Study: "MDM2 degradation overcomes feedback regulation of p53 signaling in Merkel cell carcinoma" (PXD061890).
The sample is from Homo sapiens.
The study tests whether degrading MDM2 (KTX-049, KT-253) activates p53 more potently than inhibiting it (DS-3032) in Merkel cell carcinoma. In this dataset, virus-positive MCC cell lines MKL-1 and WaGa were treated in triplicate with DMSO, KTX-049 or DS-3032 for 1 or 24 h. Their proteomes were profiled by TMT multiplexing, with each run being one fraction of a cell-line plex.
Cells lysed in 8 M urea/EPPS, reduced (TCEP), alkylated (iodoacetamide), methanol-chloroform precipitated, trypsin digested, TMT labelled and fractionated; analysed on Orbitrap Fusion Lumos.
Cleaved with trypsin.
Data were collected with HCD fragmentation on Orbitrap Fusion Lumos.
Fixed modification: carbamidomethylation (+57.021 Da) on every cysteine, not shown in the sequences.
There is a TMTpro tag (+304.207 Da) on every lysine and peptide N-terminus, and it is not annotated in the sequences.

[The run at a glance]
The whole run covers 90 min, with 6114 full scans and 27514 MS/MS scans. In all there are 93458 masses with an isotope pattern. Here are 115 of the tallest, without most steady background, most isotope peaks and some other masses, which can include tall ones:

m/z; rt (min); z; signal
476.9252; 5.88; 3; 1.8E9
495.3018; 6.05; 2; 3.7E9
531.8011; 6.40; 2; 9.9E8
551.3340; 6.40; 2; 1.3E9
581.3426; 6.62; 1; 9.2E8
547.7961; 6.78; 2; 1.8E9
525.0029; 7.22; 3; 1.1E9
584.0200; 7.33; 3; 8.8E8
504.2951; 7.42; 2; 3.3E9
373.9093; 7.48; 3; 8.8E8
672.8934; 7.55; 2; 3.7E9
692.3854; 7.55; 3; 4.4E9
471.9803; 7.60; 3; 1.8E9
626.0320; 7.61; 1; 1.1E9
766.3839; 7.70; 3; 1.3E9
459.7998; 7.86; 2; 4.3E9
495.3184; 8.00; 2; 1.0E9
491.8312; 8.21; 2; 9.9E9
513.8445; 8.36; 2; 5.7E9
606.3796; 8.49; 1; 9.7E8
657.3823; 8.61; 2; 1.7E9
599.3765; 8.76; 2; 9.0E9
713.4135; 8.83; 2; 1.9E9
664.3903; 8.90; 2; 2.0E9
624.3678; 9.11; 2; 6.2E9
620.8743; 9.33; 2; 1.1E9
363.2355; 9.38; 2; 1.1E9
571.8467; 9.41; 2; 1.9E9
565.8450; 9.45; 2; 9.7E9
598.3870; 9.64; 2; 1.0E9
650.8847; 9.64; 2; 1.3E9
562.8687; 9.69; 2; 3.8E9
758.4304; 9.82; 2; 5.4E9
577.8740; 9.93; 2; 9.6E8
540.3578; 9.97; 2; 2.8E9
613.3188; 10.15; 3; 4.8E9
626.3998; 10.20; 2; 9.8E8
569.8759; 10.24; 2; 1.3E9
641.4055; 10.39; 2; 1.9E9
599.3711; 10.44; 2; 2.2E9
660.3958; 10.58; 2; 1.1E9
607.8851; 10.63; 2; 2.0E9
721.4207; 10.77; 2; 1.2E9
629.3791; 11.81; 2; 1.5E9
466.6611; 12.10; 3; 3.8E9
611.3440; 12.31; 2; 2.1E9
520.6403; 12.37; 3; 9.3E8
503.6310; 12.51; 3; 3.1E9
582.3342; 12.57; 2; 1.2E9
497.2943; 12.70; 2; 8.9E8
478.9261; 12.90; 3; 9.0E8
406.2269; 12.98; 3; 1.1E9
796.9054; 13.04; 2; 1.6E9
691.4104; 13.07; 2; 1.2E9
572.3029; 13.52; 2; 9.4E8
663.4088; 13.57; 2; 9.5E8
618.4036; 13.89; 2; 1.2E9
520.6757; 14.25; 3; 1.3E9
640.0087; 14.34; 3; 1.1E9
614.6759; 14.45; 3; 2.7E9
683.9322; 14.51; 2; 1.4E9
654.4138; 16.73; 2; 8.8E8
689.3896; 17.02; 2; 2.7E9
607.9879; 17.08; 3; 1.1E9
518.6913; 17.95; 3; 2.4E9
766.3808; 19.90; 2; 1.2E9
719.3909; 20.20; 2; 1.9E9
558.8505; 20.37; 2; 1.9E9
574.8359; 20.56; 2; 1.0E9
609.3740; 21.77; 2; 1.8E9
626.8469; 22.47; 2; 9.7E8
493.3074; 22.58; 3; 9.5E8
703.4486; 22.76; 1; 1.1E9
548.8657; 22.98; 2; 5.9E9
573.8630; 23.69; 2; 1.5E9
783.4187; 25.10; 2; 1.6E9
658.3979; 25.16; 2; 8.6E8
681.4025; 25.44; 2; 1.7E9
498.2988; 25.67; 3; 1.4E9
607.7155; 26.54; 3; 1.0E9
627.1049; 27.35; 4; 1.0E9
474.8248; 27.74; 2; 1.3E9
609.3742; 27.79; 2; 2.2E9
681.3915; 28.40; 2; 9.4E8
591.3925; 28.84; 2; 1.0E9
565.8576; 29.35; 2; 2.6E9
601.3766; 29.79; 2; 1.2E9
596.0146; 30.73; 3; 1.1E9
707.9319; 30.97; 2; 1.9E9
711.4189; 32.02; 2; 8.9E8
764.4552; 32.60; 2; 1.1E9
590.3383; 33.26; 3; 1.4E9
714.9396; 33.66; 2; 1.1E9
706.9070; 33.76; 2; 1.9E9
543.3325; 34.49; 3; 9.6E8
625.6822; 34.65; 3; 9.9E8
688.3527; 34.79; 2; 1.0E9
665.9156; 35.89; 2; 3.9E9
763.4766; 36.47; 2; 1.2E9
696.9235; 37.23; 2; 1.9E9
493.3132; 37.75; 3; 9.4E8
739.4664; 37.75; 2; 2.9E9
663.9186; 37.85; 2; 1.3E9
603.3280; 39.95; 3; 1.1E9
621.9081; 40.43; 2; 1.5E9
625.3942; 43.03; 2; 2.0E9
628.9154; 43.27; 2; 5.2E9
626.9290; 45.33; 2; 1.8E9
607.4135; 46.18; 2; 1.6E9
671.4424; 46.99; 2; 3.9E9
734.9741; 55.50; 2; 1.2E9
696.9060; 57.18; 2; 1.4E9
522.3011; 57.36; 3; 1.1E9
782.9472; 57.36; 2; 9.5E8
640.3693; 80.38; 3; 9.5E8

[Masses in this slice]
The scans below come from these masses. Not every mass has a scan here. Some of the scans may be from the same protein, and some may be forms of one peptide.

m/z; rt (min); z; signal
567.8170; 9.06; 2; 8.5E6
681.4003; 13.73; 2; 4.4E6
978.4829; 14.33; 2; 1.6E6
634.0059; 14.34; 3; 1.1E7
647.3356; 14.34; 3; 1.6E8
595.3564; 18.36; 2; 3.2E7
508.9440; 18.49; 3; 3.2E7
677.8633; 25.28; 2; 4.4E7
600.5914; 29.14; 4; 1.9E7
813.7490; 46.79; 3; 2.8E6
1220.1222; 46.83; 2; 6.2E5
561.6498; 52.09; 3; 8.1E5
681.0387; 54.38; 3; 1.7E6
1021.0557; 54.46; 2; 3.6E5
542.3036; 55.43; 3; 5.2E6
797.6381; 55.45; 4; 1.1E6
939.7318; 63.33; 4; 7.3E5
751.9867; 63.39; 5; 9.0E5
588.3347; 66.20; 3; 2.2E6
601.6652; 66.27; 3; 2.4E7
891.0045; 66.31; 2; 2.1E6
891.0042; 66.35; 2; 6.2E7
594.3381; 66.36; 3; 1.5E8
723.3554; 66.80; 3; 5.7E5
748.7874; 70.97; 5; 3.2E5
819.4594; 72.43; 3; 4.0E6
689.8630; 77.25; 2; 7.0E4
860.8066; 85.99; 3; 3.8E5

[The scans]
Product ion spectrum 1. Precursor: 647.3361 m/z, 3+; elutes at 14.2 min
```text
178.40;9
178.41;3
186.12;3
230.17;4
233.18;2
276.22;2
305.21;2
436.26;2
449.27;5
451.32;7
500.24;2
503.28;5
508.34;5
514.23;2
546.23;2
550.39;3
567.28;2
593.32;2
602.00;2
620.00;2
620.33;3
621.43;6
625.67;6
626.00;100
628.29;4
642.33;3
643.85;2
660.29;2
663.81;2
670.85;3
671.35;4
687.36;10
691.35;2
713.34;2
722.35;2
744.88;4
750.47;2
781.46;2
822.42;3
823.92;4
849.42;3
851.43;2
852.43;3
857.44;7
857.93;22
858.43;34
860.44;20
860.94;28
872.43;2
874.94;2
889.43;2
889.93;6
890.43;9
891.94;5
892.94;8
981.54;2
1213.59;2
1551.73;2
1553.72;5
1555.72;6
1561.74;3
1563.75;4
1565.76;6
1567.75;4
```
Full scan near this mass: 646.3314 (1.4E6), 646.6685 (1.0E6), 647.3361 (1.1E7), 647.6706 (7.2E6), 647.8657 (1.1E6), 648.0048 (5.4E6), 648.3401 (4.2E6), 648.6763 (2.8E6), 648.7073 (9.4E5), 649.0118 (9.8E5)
Assignments:
cleaved tag 305.21
y5(2+) 436.26
y1 451.32
b2-64 503.28
y2 550.39
b2 567.28
y8(2+) 593.32
y3 621.43
prec-64(3+) 626.00
y9(2+) 643.85
y10(2+) 687.36
y11(2+) 744.88
First choice: M(+15.99)DSTANEVEAVK with a sodium ion in place of a proton (+21.982 Da) (unlocalised)
Reliability: toss-up

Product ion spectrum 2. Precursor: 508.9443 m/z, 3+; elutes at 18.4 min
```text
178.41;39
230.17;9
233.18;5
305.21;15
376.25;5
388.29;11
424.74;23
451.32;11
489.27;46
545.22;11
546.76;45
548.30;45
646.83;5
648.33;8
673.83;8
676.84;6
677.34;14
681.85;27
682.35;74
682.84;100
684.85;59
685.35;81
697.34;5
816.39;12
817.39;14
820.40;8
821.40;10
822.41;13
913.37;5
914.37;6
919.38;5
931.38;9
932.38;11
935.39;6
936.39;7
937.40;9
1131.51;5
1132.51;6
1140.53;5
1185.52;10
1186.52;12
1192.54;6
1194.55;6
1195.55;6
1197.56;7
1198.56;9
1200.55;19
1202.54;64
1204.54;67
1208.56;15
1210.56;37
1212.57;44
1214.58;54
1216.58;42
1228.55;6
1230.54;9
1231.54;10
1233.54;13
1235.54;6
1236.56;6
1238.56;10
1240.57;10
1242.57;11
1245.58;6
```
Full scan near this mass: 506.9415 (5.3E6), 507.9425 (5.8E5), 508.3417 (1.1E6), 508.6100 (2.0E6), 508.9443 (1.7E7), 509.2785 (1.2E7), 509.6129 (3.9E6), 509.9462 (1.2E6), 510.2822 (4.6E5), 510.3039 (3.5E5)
Assignments: none made
First choice: unassigned

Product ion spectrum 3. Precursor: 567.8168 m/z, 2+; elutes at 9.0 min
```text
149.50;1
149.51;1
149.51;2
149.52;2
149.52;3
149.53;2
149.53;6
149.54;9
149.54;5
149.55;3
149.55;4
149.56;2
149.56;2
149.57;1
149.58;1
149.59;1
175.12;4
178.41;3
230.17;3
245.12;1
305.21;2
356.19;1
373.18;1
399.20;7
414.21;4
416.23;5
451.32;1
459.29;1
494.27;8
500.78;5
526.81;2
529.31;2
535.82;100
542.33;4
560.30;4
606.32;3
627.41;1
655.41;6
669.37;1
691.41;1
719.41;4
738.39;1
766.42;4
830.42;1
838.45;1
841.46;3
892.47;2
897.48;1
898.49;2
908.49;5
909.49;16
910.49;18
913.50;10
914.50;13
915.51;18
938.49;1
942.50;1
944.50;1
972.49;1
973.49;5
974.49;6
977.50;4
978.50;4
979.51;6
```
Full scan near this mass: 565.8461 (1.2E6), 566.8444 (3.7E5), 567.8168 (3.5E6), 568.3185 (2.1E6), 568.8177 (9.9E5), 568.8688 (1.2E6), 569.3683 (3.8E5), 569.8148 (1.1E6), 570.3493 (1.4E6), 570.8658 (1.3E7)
Assignments:
y1 175.12
y2-17 245.12
cleaved tag 305.21
y4-17 399.20
y4 416.23
b2 459.29
y5 529.31
prec-64(2+) 535.82
b3-64 542.33
b3 606.32
b4-64 655.41
y7-64 669.37
a4 691.41
b4 719.41
b7-18 942.50
First choice: PGM(+15.99)LPGSR
Reliability: likely

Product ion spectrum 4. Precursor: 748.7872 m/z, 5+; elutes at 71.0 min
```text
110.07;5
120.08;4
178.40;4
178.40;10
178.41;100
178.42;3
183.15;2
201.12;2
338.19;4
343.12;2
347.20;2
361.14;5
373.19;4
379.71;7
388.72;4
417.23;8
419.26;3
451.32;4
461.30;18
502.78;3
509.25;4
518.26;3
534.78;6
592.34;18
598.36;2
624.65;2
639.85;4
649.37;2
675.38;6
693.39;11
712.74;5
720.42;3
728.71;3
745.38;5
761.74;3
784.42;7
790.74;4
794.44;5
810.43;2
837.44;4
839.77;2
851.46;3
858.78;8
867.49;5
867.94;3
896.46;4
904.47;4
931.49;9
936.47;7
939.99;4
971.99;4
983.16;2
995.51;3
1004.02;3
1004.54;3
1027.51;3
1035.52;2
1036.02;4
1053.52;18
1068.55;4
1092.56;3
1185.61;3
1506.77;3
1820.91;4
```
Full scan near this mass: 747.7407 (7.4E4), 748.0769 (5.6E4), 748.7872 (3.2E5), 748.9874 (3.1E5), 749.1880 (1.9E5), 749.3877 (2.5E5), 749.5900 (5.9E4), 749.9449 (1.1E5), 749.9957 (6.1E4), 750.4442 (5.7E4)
Assignments:
immonium H 110.07
immonium F 120.08
TGSD internal 361.14
y1 451.32
b2 461.30
y6-64(2+) 502.78
y6(2+) 534.78
b3 592.34
y2 598.36
y13(3+) 624.65
y8(2+) 639.85
b4-18 675.38
b4 693.39
y4-64 720.42
y16(3+) 728.71
prec-17(5+) 745.38
y17(3+) 761.74
y4 784.42
y18(3+) 790.74
b5 794.44
y11(2+) 810.43
y19(3+) 839.77
b6 851.46
y20(3+) 858.78
y5-64 867.49
y12(2+) 867.94
y21(3+) 896.46
y13-64(2+) 904.47
y5 931.49
y13(2+) 936.47
y14-64(2+) 939.99
y14(2+) 971.99
y15-64(2+) 1004.02
y6-64 1004.54
y15-17(2+) 1027.51
b8-18 1035.52
y15(2+) 1036.02
b8 1053.52
y6 1068.55
y16(2+) 1092.56
y18(2+) 1185.61
First choice: GVMTTGSDIGFSVIQAHDVQNPLHFGEM(+15.99)K
Reliability: near certain

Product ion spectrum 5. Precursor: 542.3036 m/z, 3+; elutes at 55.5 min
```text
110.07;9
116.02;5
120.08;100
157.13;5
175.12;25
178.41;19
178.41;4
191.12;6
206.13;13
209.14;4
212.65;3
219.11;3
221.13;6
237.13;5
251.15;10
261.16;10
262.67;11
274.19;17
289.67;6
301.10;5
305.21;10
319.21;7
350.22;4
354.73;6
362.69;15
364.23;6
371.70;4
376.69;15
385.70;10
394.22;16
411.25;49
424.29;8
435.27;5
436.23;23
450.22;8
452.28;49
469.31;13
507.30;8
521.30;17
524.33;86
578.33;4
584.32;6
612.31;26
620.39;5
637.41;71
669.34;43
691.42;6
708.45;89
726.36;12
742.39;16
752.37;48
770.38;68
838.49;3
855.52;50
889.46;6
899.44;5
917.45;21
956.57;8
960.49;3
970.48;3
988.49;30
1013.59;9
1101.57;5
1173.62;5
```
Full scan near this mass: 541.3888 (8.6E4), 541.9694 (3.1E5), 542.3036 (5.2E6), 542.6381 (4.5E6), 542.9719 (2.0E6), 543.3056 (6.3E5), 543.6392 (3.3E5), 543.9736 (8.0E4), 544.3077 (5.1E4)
Assignments:
immonium H 110.07
immonium F 120.08
y1 175.12
FA-28 internal 191.12
y3(2+) 206.13
HV-28 internal 209.14
FA internal 219.11
HV internal 237.13
LH internal 251.15
y4(2+) 262.67
y2 274.19
cleaved tag 305.21
y5(2+) 319.21
LHV internal 350.22
y6(2+) 354.73
ILH internal 364.23
y3-17 394.22
y3 411.25
a1 424.29
AILH internal 435.27
b1 452.28
y4 524.33
a2 584.32
b2 612.31
y5-17 620.39
y5 637.41
b3 669.34
y6-17 691.42
y6 708.45
a4 742.39
b4-18 752.37
b4 770.38
y7-17 838.49
y7 855.52
a5 889.46
b5-18 899.44
b5 917.45
y8 956.57
a6 960.49
b6-18 970.48
b6 988.49
y9 1013.59
b7 1101.57
y10 1173.62
First choice: FCGTFAILHVR
Reliability: near certain

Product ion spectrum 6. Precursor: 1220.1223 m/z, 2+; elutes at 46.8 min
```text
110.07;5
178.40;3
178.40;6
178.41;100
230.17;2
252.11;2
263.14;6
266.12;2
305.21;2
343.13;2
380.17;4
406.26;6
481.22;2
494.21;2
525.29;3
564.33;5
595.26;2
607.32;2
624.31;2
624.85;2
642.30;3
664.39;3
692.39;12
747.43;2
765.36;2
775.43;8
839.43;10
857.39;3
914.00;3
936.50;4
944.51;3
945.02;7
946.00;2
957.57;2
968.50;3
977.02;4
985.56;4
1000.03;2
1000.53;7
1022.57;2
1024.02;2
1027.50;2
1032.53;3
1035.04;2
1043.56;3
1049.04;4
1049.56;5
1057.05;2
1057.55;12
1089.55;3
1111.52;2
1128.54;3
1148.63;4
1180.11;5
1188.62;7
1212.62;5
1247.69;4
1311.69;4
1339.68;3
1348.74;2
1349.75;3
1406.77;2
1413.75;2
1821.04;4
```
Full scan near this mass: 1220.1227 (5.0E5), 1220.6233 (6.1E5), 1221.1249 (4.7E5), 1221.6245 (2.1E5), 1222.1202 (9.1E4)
Assignments:
immonium H 110.07
y2 263.14
cleaved tag 305.21
NHQ internal 380.17
b1 406.26
TNHQ internal 481.22
NHQN internal 494.21
b3 564.33
y5 642.30
a4 664.39
b4 692.39
b5-64 775.43
b5 839.43
y7 857.39
b7-64 985.56
y9 1027.50
b7-17 1032.53
b7 1049.56
y10-17 1111.52
y10 1128.54
b8-64 1148.63
b8 1212.62
b9-64 1247.69
b9 1311.69
b10-64 1348.74
First choice: TGTQM(+15.99)PIYVTGITNHQNPF
Reliability: near certain

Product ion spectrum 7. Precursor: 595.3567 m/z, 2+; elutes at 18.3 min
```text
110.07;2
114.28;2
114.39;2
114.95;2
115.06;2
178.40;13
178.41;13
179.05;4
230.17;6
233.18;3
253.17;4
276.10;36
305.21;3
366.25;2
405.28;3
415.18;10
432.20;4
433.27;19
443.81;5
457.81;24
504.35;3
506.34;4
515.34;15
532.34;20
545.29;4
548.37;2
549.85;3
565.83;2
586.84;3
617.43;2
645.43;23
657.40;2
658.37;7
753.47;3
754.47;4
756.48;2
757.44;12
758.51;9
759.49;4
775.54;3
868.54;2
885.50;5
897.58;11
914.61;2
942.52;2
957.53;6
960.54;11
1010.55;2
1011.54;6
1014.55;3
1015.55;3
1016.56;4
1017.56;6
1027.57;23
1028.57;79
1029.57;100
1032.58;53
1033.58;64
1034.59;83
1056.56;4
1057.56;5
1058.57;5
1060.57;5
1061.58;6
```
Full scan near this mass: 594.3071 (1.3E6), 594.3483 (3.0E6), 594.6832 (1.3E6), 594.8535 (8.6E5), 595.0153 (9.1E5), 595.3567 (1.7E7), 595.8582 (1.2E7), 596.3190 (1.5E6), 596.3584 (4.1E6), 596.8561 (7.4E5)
Assignments:
y1 179.05
y2 276.10
cleaved tag 305.21
a1 405.28
y3-17 415.18
y3 432.20
b1 433.27
b5(2+) 457.81
a2 504.35
b6(2+) 506.34
b2 532.34
y4 545.29
prec-17(2+) 586.84
a3 617.43
b3 645.43
y5 658.37
y6 757.44
b4 758.51
b5-17 897.58
b5 914.61
First choice: QVLIRPC
Reliability: near certain

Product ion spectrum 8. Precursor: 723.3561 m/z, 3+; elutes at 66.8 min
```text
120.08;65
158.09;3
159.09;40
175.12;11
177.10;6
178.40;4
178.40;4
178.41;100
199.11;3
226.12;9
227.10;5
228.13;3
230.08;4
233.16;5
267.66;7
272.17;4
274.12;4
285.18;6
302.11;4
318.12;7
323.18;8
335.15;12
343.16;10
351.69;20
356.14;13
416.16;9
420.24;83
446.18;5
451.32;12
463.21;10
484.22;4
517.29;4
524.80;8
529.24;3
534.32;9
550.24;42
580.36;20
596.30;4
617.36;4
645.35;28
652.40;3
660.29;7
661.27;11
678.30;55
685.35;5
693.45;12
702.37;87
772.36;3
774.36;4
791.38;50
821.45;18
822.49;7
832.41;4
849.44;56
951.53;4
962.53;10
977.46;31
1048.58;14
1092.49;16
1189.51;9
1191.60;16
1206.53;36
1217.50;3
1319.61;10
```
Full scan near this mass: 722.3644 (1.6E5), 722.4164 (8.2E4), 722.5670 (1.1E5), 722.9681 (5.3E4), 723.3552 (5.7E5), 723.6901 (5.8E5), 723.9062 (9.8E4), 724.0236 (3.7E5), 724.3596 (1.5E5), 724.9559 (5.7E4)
Assignments:
immonium F 120.08
y1-17 158.09
immonium W 159.09
y1 175.12
PQ internal 226.12
IN internal 228.13
ND internal 230.08
DW-28 internal 274.12
DW internal 302.11
y2-17 318.12
y2 335.15
IND internal 343.16
NDW internal 416.16
b1 420.24
y3-17 446.18
y3 463.21
b2 517.29
INDW internal 529.24
y4 550.24
a3 617.36
b3 645.35
y5-18 660.29
y5-17 661.27
y5 678.30
b4-17 685.35
b4 702.37
y6-17 774.36
y6 791.38
a5 821.45
b5-17 832.41
b5 849.44
b6 962.53
y7 977.46
y8 1092.49
y9-17 1189.51
b8 1191.60
y9 1206.53
y10 1319.61
First choice: DPQGFINDWLQSQCR
Reliability: near certain

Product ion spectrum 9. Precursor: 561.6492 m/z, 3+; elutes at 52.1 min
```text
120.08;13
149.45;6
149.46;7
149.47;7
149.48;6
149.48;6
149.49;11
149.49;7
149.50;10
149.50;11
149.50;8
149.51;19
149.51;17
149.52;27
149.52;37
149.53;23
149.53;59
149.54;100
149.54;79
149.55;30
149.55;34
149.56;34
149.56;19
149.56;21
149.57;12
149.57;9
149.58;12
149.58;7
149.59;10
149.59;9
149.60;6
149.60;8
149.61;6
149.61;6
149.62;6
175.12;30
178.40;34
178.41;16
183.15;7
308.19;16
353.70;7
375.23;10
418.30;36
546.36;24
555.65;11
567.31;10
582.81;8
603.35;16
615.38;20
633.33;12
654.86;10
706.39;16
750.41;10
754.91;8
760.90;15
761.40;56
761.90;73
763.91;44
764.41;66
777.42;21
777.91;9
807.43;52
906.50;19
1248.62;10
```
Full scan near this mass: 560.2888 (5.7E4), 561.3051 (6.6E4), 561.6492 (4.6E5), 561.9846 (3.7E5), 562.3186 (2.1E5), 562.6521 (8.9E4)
Assignments:
immonium F 120.08
y1 175.12
b1 418.30
b2 546.36
prec-18(3+) 555.65
y5 603.35
b3 706.39
y6 750.41
b4 777.42
y7 807.43
y8 906.50
First choice: LQCAVGFSIVER
Reliability: very likely

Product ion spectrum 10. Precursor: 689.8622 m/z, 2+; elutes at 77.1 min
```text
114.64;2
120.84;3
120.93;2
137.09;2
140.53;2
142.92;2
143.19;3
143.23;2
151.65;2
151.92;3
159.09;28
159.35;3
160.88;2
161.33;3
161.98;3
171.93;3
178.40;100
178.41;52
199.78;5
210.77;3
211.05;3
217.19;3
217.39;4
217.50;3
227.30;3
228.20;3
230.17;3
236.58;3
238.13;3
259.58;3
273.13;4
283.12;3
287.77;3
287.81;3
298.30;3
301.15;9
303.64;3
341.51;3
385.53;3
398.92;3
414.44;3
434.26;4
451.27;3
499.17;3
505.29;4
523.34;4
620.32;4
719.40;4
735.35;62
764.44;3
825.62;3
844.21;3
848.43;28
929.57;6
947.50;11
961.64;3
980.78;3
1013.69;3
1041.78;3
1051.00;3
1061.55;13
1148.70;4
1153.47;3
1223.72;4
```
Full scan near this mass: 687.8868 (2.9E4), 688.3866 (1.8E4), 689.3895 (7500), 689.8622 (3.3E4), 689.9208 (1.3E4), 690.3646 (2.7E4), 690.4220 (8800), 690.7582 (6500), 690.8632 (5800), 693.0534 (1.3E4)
Assignments:
immonium W 159.09
b1 434.26
b2 505.29
b3 620.32
b4 735.35
b5 848.43
b6 947.50
b7 1061.55
First choice: EADDIVNWL
Reliability: near certain

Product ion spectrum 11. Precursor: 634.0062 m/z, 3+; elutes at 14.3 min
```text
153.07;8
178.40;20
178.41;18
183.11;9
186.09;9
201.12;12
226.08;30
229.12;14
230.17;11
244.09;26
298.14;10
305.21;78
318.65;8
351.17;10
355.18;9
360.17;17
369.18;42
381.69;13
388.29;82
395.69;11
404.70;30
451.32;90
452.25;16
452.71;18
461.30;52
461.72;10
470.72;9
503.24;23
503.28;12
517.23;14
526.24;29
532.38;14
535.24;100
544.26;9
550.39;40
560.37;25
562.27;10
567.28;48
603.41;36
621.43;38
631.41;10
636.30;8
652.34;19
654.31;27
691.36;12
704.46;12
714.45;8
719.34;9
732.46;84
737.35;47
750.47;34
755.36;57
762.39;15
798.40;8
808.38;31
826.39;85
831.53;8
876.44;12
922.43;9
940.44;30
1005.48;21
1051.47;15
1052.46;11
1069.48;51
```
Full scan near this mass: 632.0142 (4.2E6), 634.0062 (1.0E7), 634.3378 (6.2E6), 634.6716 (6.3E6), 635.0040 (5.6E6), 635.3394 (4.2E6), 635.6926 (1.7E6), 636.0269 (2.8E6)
Assignments: none made
First choice: no confident match

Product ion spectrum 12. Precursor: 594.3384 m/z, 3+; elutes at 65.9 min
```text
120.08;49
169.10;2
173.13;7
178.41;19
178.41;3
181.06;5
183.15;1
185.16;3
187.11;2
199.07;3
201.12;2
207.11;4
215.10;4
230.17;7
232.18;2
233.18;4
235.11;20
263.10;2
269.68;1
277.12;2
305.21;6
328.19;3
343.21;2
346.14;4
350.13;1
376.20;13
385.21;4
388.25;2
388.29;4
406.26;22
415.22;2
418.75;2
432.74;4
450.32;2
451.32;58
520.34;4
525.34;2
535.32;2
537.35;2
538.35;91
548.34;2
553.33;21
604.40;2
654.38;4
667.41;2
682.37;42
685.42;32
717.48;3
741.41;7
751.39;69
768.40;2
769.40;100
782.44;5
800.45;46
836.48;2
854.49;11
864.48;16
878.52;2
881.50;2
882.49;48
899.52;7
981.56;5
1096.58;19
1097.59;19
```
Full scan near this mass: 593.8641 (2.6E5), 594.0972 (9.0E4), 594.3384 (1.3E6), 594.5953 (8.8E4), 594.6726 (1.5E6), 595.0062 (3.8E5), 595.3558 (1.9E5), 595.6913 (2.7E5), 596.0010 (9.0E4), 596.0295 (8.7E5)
Assignments:
immonium F 120.08
SL-28 internal 173.13
VD-28 internal 187.11
SL internal 201.12
FS-28 internal 207.11
VD internal 215.10
FS internal 235.11
DF internal 263.10
y2(2+) 269.68
FE internal 277.12
cleaved tag 305.21
LVD internal 328.19
y3(2+) 343.21
DFS internal 350.13
b1 406.26
SLVD internal 415.22
y1 451.32
y2-18 520.34
a2 525.34
b2-18 535.32
y2 538.35
b2 553.33
a3 654.38
y3-18 667.41
b3 682.37
y3 685.42
a4 741.41
b4-18 751.39
b4 769.40
y4-18 782.44
y4 800.45
a5 854.49
b5-18 864.48
y5-18 881.50
b5 882.49
y5 899.52
b6 981.56
b7 1096.58
b7 M+1 1097.59
First choice: TFESLVDFSK
Reliability: near certain

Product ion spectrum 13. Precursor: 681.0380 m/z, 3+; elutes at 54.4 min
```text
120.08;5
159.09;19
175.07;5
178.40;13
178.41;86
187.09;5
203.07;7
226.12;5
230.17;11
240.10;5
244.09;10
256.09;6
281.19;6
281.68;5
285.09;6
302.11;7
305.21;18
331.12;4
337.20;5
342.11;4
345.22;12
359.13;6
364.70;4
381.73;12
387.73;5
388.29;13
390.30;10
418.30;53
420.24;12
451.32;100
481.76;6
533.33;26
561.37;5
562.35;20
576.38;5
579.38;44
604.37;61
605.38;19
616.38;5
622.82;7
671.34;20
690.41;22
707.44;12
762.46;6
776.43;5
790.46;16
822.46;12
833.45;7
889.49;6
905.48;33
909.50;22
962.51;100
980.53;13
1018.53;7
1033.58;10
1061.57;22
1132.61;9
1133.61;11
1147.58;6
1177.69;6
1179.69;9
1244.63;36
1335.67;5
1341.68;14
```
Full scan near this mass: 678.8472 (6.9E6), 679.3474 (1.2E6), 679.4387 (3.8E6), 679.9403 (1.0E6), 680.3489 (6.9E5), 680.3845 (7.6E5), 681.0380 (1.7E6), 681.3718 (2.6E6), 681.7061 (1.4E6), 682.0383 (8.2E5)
Assignments:
immonium W 159.09
SD-28 internal 175.07
SD internal 203.07
DQ internal 244.09
y2-17(2+) 281.68
WD internal 302.11
cleaved tag 305.21
SDQ internal 331.12
WDG internal 359.13
a1 390.30
b1 418.30
y1 451.32
y2-18 561.37
y2-17 562.35
a2 576.38
y2 579.38
y3-17 690.41
y3 707.44
a3 762.46
b3 790.46
y4 822.46
b4 905.48
y5 909.50
b5 962.51
y6 980.53
a6 1033.58
b6 1061.57
b7 1132.61
b7 M+1 1133.61
First choice: LWWDGVASDQQK
Reliability: near certain

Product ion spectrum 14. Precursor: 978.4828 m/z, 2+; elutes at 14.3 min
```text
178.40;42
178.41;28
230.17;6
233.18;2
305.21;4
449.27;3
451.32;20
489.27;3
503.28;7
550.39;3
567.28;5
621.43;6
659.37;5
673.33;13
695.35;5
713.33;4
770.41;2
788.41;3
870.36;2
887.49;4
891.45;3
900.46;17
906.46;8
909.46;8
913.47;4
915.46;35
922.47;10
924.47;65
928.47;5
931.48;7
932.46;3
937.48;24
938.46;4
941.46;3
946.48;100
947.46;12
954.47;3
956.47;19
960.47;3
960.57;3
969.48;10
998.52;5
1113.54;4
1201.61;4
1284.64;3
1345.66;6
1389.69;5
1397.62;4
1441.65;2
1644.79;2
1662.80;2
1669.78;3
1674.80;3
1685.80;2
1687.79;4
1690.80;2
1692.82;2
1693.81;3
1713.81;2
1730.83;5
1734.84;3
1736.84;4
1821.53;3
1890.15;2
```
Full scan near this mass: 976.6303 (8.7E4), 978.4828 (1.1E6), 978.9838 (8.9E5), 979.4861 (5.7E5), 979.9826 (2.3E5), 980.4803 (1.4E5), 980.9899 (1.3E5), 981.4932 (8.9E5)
Assignments:
cleaved tag 305.21
y1 451.32
b2-64 503.28
y2 550.39
b2 567.28
y3 621.43
y10(2+) 695.35
y4-18 770.41
y4 788.41
y5 887.49
prec-64(2+) 946.48
prec-18(2+) 969.48
y6-18 998.52
y7-17 1113.54
y8 1201.61
y9-18 1284.64
y10 1389.69
b11-64 1441.65
First choice: M(+15.99)DSTANEVEAVK with a calcium ion in place of two protons (+37.947 Da); the site is not settled
Reliability: toss-up

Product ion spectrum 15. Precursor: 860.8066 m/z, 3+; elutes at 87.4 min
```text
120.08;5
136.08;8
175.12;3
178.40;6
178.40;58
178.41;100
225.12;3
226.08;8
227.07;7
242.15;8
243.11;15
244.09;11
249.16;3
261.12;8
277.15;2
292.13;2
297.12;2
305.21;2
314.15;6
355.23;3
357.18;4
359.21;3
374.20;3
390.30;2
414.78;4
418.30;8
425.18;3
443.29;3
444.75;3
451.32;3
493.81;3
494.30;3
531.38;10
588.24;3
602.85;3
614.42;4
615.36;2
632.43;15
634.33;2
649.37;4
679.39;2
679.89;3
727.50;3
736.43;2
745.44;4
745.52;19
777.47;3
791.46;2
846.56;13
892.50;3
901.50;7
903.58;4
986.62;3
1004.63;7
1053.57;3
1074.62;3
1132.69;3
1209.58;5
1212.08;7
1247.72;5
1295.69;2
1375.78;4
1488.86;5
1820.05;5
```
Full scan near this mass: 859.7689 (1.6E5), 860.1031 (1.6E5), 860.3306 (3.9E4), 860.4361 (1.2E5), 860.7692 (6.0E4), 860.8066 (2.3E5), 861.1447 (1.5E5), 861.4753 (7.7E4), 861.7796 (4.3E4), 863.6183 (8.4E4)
Assignments: none made
First choice: unidentified

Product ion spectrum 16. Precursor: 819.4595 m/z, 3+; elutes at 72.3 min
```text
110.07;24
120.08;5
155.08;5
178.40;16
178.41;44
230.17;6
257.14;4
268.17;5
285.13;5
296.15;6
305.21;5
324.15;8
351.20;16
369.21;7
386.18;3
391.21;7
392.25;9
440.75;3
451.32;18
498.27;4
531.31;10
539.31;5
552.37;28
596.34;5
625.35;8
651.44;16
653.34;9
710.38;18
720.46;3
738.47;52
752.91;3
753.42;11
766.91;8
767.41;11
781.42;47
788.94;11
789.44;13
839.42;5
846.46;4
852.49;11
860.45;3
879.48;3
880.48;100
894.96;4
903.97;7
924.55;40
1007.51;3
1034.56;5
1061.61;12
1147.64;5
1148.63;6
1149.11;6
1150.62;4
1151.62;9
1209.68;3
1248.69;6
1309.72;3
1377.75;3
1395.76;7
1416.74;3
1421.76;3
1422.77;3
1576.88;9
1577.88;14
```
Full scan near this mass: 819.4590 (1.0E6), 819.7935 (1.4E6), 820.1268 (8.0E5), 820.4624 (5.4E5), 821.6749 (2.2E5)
Assignments:
immonium H 110.07
immonium F 120.08
PG internal 155.08
FH-28 internal 257.14
AVP internal 268.17
FH internal 285.13
HW-28 internal 296.15
cleaved tag 305.21
HW internal 324.15
PGLT internal 369.21
TFH internal 386.18
b1 392.25
y1 451.32
y6(2+) 531.31
b2 539.31
y2 552.37
b3 596.34
y3 651.44
PGLTFH internal 653.34
b4 710.38
y4-18 720.46
y4 738.47
a5 753.42
b12(2+) 766.91
b12(2+) M+1 767.41
b5 781.42
y11(2+) 788.94
y11(2+) M+1 789.44
a6 852.49
b6 880.48
y5 924.55
b8 1034.56
y6 1061.61
b9 1147.64
b10 1248.69
y8 1309.72
b11-18 1377.75
b11 1395.76
y11 1576.88
y11 M+1 1577.88
First choice: SFGNAVPGLTFHWSVTK
Reliability: near certain

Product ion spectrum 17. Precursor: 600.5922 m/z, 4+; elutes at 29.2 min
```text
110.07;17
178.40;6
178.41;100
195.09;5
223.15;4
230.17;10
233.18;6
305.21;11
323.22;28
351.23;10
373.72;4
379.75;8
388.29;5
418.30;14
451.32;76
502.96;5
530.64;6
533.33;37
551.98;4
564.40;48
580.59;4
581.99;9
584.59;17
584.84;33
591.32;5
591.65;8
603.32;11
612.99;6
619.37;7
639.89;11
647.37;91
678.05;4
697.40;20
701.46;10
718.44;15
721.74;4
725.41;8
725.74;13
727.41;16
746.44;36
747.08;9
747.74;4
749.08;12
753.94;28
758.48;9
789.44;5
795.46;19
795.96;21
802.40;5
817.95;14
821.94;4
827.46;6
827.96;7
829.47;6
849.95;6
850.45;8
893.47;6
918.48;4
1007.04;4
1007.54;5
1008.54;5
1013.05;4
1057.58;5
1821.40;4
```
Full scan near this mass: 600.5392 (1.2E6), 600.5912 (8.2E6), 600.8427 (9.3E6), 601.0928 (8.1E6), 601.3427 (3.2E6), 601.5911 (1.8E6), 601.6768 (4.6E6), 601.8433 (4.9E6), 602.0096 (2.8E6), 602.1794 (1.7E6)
Assignments:
immonium H 110.07
cleaved tag 305.21
y3(2+) 351.23
y4(2+) 379.75
y1 451.32
y2 564.40
y3 701.46
y4 758.48
b13(2+) 918.48
First choice: EQLLELPEQQEGHLK
Reliability: very likely

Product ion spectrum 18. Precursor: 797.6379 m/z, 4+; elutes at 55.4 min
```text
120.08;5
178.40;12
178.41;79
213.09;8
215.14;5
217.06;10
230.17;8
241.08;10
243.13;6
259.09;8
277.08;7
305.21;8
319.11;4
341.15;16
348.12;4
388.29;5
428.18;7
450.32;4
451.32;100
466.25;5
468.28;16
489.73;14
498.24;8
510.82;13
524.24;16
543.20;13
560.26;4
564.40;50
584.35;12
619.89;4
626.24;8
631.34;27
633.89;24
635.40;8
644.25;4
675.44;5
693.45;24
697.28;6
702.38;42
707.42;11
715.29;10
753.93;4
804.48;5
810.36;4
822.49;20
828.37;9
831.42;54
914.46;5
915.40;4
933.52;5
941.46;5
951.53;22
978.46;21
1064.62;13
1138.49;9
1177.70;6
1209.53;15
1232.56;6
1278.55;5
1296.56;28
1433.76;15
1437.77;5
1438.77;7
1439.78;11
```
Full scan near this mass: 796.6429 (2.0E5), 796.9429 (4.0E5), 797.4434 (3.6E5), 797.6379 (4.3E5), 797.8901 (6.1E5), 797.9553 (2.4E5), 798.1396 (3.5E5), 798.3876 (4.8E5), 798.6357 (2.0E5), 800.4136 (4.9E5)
Assignments:
PD internal 213.09
LE-28 internal 215.14
EE-18 internal 241.08
LE internal 243.13
EE internal 259.09
EM(+15.99) internal 277.08
cleaved tag 305.21
CAS internal 319.11
PDQ internal 341.15
AEM(+15.99) internal 348.12
SPDQ internal 428.18
y1 451.32
b1 468.28
PDQSD internal 543.20
y2 564.40
b2 631.34
PDQSDT internal 644.25
y3-18 675.44
y3 693.45
b3 702.38
y4-18 804.48
y4 822.49
b4 831.42
b5-64 914.46
y5-18 933.52
y5 951.53
b5 978.46
y6 1064.62
b6 1138.49
y7 1177.70
b7 1209.53
b8-64 1232.56
b8-18 1278.55
b8 1296.56
First choice: YYAEM(+15.99)CASPDQSDTALLEEELK
Reliability: near certain

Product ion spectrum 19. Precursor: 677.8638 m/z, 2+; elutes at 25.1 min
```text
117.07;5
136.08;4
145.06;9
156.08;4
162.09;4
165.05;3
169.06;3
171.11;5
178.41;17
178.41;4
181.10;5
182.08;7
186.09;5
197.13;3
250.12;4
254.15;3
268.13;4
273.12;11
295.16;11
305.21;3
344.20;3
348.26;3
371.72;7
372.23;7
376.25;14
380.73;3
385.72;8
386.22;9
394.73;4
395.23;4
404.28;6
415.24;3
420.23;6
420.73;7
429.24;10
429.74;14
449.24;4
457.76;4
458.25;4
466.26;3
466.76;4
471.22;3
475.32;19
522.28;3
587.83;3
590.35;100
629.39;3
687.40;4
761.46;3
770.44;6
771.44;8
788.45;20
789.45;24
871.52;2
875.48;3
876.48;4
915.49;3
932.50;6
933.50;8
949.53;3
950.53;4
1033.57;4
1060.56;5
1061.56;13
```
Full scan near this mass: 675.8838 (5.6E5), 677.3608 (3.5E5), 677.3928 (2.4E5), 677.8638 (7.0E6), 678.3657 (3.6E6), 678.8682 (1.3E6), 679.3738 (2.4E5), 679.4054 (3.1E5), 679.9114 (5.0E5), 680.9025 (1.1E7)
Assignments:
SG-28 internal 117.07
immonium Y 136.08
SG internal 145.06
y1 182.08
GQ internal 186.09
SGQ internal 273.12
y2 295.16
cleaved tag 305.21
a1 348.26
b1 376.25
PTSGQ internal 471.22
b2 475.32
b3 590.35
b4 687.40
b5-18 770.44
b5 788.45
b6 875.48
b7 932.50
b8 1060.56
First choice: AVDPTSGQLY
Reliability: near certain

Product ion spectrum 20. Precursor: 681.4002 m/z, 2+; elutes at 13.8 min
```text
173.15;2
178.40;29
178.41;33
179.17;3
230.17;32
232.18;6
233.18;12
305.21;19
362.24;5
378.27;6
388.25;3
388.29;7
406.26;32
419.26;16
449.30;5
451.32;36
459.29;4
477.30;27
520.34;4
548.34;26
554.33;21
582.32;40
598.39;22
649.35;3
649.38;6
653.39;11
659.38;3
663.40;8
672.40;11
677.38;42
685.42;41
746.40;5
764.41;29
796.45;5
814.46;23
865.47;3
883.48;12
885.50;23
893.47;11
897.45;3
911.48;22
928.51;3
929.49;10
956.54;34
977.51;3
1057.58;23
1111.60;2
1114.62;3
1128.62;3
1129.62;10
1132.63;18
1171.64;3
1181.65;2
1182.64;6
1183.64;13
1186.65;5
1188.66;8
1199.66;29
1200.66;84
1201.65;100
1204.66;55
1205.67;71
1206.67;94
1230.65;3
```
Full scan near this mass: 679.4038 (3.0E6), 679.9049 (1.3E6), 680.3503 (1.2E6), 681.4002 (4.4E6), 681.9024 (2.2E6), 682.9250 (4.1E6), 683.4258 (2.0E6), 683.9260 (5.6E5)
Assignments:
cleaved tag 305.21
a1 378.27
b1 406.26
a2 449.30
y1 451.32
b2-18 459.29
b2 477.30
a3 520.34
b3 548.34
y2 598.39
a4 649.38
prec-18(2+) 672.40
b4 677.38
y3 685.42
b5-18 746.40
b5 764.41
y4-18 796.45
y4 814.46
a6 883.48
y5 885.50
b6-18 893.47
b6 911.48
y6 956.54
First choice: TAAESFK
Reliability: near certain

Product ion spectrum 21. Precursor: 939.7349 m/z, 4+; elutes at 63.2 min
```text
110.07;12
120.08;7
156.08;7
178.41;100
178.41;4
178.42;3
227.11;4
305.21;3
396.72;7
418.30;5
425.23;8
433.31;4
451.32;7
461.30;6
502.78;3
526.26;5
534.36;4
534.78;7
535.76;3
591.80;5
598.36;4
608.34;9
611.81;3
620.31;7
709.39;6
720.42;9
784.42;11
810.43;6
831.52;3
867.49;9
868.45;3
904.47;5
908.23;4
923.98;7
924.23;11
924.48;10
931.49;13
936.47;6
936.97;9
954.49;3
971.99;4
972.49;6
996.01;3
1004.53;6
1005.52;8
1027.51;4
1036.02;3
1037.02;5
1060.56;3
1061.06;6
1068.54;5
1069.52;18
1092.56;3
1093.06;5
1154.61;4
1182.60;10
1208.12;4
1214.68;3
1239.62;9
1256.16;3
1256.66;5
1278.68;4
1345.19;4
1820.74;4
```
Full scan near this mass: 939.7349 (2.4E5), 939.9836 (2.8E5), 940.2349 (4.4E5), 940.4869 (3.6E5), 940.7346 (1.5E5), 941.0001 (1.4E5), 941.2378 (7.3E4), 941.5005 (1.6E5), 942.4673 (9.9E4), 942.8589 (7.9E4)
Compared with scan 4, this peptide measures about 16.01 Da heavier. Recurring here: that scan's y4, y5, y6, y6(2+), y13(2+), y14(2+), y15(2+) and y16(2+). Shifted by that mass: scan 4's b4 to 709.39, b5 to 810.43, b8 to 1069.52.
Assignments:
immonium H 110.07
immonium F 120.08
cleaved tag 305.21
a2 433.31
y1 451.32
b2 461.30
y6-64(2+) 502.78
y2-64 534.36
y6(2+) 534.78
y2 598.36
b3 608.34
b4 709.39
y4-64 720.42
y4 784.42
b5 810.43
y5-64 867.49
y13-64(2+) 904.47
y5 931.49
y13(2+) 936.47
y13(2+) M+1 936.97
b7 954.49
y14(2+) 971.99
y14(2+) M+1 972.49
b8-64 1005.52
y15-17(2+) 1027.51
y15(2+) 1036.02
y16-64(2+) 1060.56
y16-64(2+) M+1 1061.06
y6 1068.54
b8 1069.52
y16(2+) 1092.56
y16(2+) M+1 1093.06
b9 1182.60
y8-64 1214.68
b10 1239.62
y8 1278.68
First choice: GVM(+15.99)TTGSDIGFSVIQAHDVQNPLHFGEM(+15.99)K
Reliability: near certain

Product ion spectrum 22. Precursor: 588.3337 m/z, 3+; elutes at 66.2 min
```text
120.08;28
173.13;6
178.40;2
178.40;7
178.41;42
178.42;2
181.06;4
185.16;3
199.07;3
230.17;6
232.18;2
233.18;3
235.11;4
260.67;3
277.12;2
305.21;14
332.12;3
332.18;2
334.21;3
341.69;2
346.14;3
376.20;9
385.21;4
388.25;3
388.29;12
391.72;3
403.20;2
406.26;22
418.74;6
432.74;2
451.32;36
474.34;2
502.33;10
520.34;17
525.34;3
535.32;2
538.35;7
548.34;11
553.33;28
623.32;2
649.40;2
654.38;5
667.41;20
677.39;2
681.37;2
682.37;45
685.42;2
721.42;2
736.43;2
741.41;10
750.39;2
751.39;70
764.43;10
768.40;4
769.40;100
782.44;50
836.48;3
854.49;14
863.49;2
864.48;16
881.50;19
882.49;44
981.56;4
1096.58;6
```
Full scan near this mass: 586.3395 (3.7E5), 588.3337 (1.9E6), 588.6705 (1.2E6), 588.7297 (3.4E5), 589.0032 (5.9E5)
Against scan 12, the neutral mass is about 18.01 Da lighter. Recurring here: scan 12's b1, b2, b3, b4, b5, b6, b7 and y1. Shifted by that mass, divided by the ion's charge: scan 12's y2 to 520.34, y2(2+) to 260.67, y3 to 667.41, y3(2+) to 334.21, y4 to 782.44.
Assignments:
immonium F 120.08
y2(2+) 260.67
FE internal 277.12
cleaved tag 305.21
DFS(-18.01) internal 332.12
y3(2+) 334.21
y4(2+) 391.72
b1 406.26
y5-17(2+) 432.74
y1 451.32
y2-18 502.33
y2 520.34
a2 525.34
b2-18 535.32
b2 553.33
y3-18 649.40
a3 654.38
y3 667.41
b3 682.37
a4 741.41
b4-18 751.39
y4-18 764.43
b4 769.40
y4 782.44
a5 854.49
y5-18 863.49
b5-18 864.48
y5 881.50
b5 882.49
b6 981.56
b7 1096.58
First choice: TFESLVDFS(-18.01)K
Reliability: very likely

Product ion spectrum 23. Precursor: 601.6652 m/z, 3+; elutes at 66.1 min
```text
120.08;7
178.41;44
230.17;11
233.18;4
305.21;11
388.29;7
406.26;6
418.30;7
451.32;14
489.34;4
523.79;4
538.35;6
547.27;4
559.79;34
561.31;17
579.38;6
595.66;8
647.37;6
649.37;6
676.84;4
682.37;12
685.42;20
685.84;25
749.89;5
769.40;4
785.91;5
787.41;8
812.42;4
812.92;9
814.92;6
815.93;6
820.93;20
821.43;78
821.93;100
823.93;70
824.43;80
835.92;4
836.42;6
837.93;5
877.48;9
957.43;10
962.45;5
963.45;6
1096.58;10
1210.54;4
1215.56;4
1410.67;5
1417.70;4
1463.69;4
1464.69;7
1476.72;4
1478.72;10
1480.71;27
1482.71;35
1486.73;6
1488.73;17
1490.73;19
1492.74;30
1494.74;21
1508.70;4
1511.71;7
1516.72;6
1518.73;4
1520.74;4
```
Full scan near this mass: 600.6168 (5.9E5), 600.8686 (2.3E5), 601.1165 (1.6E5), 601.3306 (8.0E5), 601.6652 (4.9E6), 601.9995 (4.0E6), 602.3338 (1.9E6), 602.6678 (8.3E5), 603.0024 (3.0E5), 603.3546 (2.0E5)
Assignments:
immonium F 120.08
cleaved tag 305.21
b1 406.26
y1 451.32
y2 538.35
y7(2+) 561.31
prec-18(3+) 595.66
b3 682.37
y3 685.42
b4 769.40
First choice: TFESLVDFSK with a sodium ion in place of a proton (+21.982 Da) (unlocalised)
Reliability: toss-up

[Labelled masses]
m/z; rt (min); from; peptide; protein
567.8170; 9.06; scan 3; PGM(+15.99)LPGSR (uncertain); SMARCD1, if the peptide is right
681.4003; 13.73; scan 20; TAAESFK; P4HB
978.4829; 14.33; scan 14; M(+15.99)DSTANEVEAVK with a calcium ion in place of two protons (+37.947 Da); the site is not settled (only a guess); P4HB, if the peptide is right
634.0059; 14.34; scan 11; unknown; -
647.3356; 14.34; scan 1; M(+15.99)DSTANEVEAVK and a sodium ion in place of a proton (+21.982 Da), position not fixed by the fragments (only a guess); P4HB, if the peptide is right
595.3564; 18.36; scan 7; QVLIRPC; RPS15A
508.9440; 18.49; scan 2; unknown; -
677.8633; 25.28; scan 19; AVDPTSGQLY; NUP210
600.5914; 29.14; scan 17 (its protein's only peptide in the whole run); EQLLELPEQQEGHLK; IVL (rests on one peptide)
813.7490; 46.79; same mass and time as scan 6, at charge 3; TGTQM(+15.99)PIYVTGITNHQNPF; NUP210
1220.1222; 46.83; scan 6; TGTQM(+15.99)PIYVTGITNHQNPF; NUP210
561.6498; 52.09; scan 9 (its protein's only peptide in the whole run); LQCAVGFSIVER; AMZ2 (rests on one peptide)
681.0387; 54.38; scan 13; LWWDGVASDQQK; MAN2B2
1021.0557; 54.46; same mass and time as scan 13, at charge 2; LWWDGVASDQQK; MAN2B2
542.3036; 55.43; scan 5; FCGTFAILHVR; PGM2L1
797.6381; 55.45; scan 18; YYAEM(+15.99)CASPDQSDTALLEEELK; PGM2L1
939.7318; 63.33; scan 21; GVM(+15.99)TTGSDIGFSVIQAHDVQNPLHFGEM(+15.99)K; NUP210
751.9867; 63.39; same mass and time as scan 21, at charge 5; GVM(+15.99)TTGSDIGFSVIQAHDVQNPLHFGEM(+15.99)K; NUP210
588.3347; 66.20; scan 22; TFESLVDFS(-18.01)K; HADH
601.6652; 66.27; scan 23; TFESLVDFSK + a sodium ion in place of a proton (+21.982 Da) (site open) (only a guess); HADH, if the peptide is right
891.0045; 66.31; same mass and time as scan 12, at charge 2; TFESLVDFSK; HADH
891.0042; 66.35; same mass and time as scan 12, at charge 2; TFESLVDFSK; HADH
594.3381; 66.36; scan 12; TFESLVDFSK; HADH
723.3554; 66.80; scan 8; DPQGFINDWLQSQCR; SMARCD1
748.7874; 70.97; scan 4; GVMTTGSDIGFSVIQAHDVQNPLHFGEM(+15.99)K; NUP210
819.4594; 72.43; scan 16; SFGNAVPGLTFHWSVTK; NUP210
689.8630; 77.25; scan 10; EADDIVNWL; P4HB
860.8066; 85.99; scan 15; unknown; -

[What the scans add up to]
- Scans 4, 6, 16, 19 and 21: 4 peptides of Nuclear pore membrane glycoprotein 210 (NUP210, Q8TEM1). These scans cover residues 501-529, 1181-1216 and 1259-1268 of its 1887 residues.
- Scans 5 and 18: 2 peptides of Glucose 1,6-bisphosphate synthase (PGM2L1, Q6PCE3). These scans cover residues 519-529 and 578-599 of its 622 residues.
- Scans 10 and 20: 2 peptides of Protein disulfide-isomerase (P4HB, P07237). These scans cover residues 121-129 and 277-283 of its 508 residues. Scans 1 and 14 may belong here too.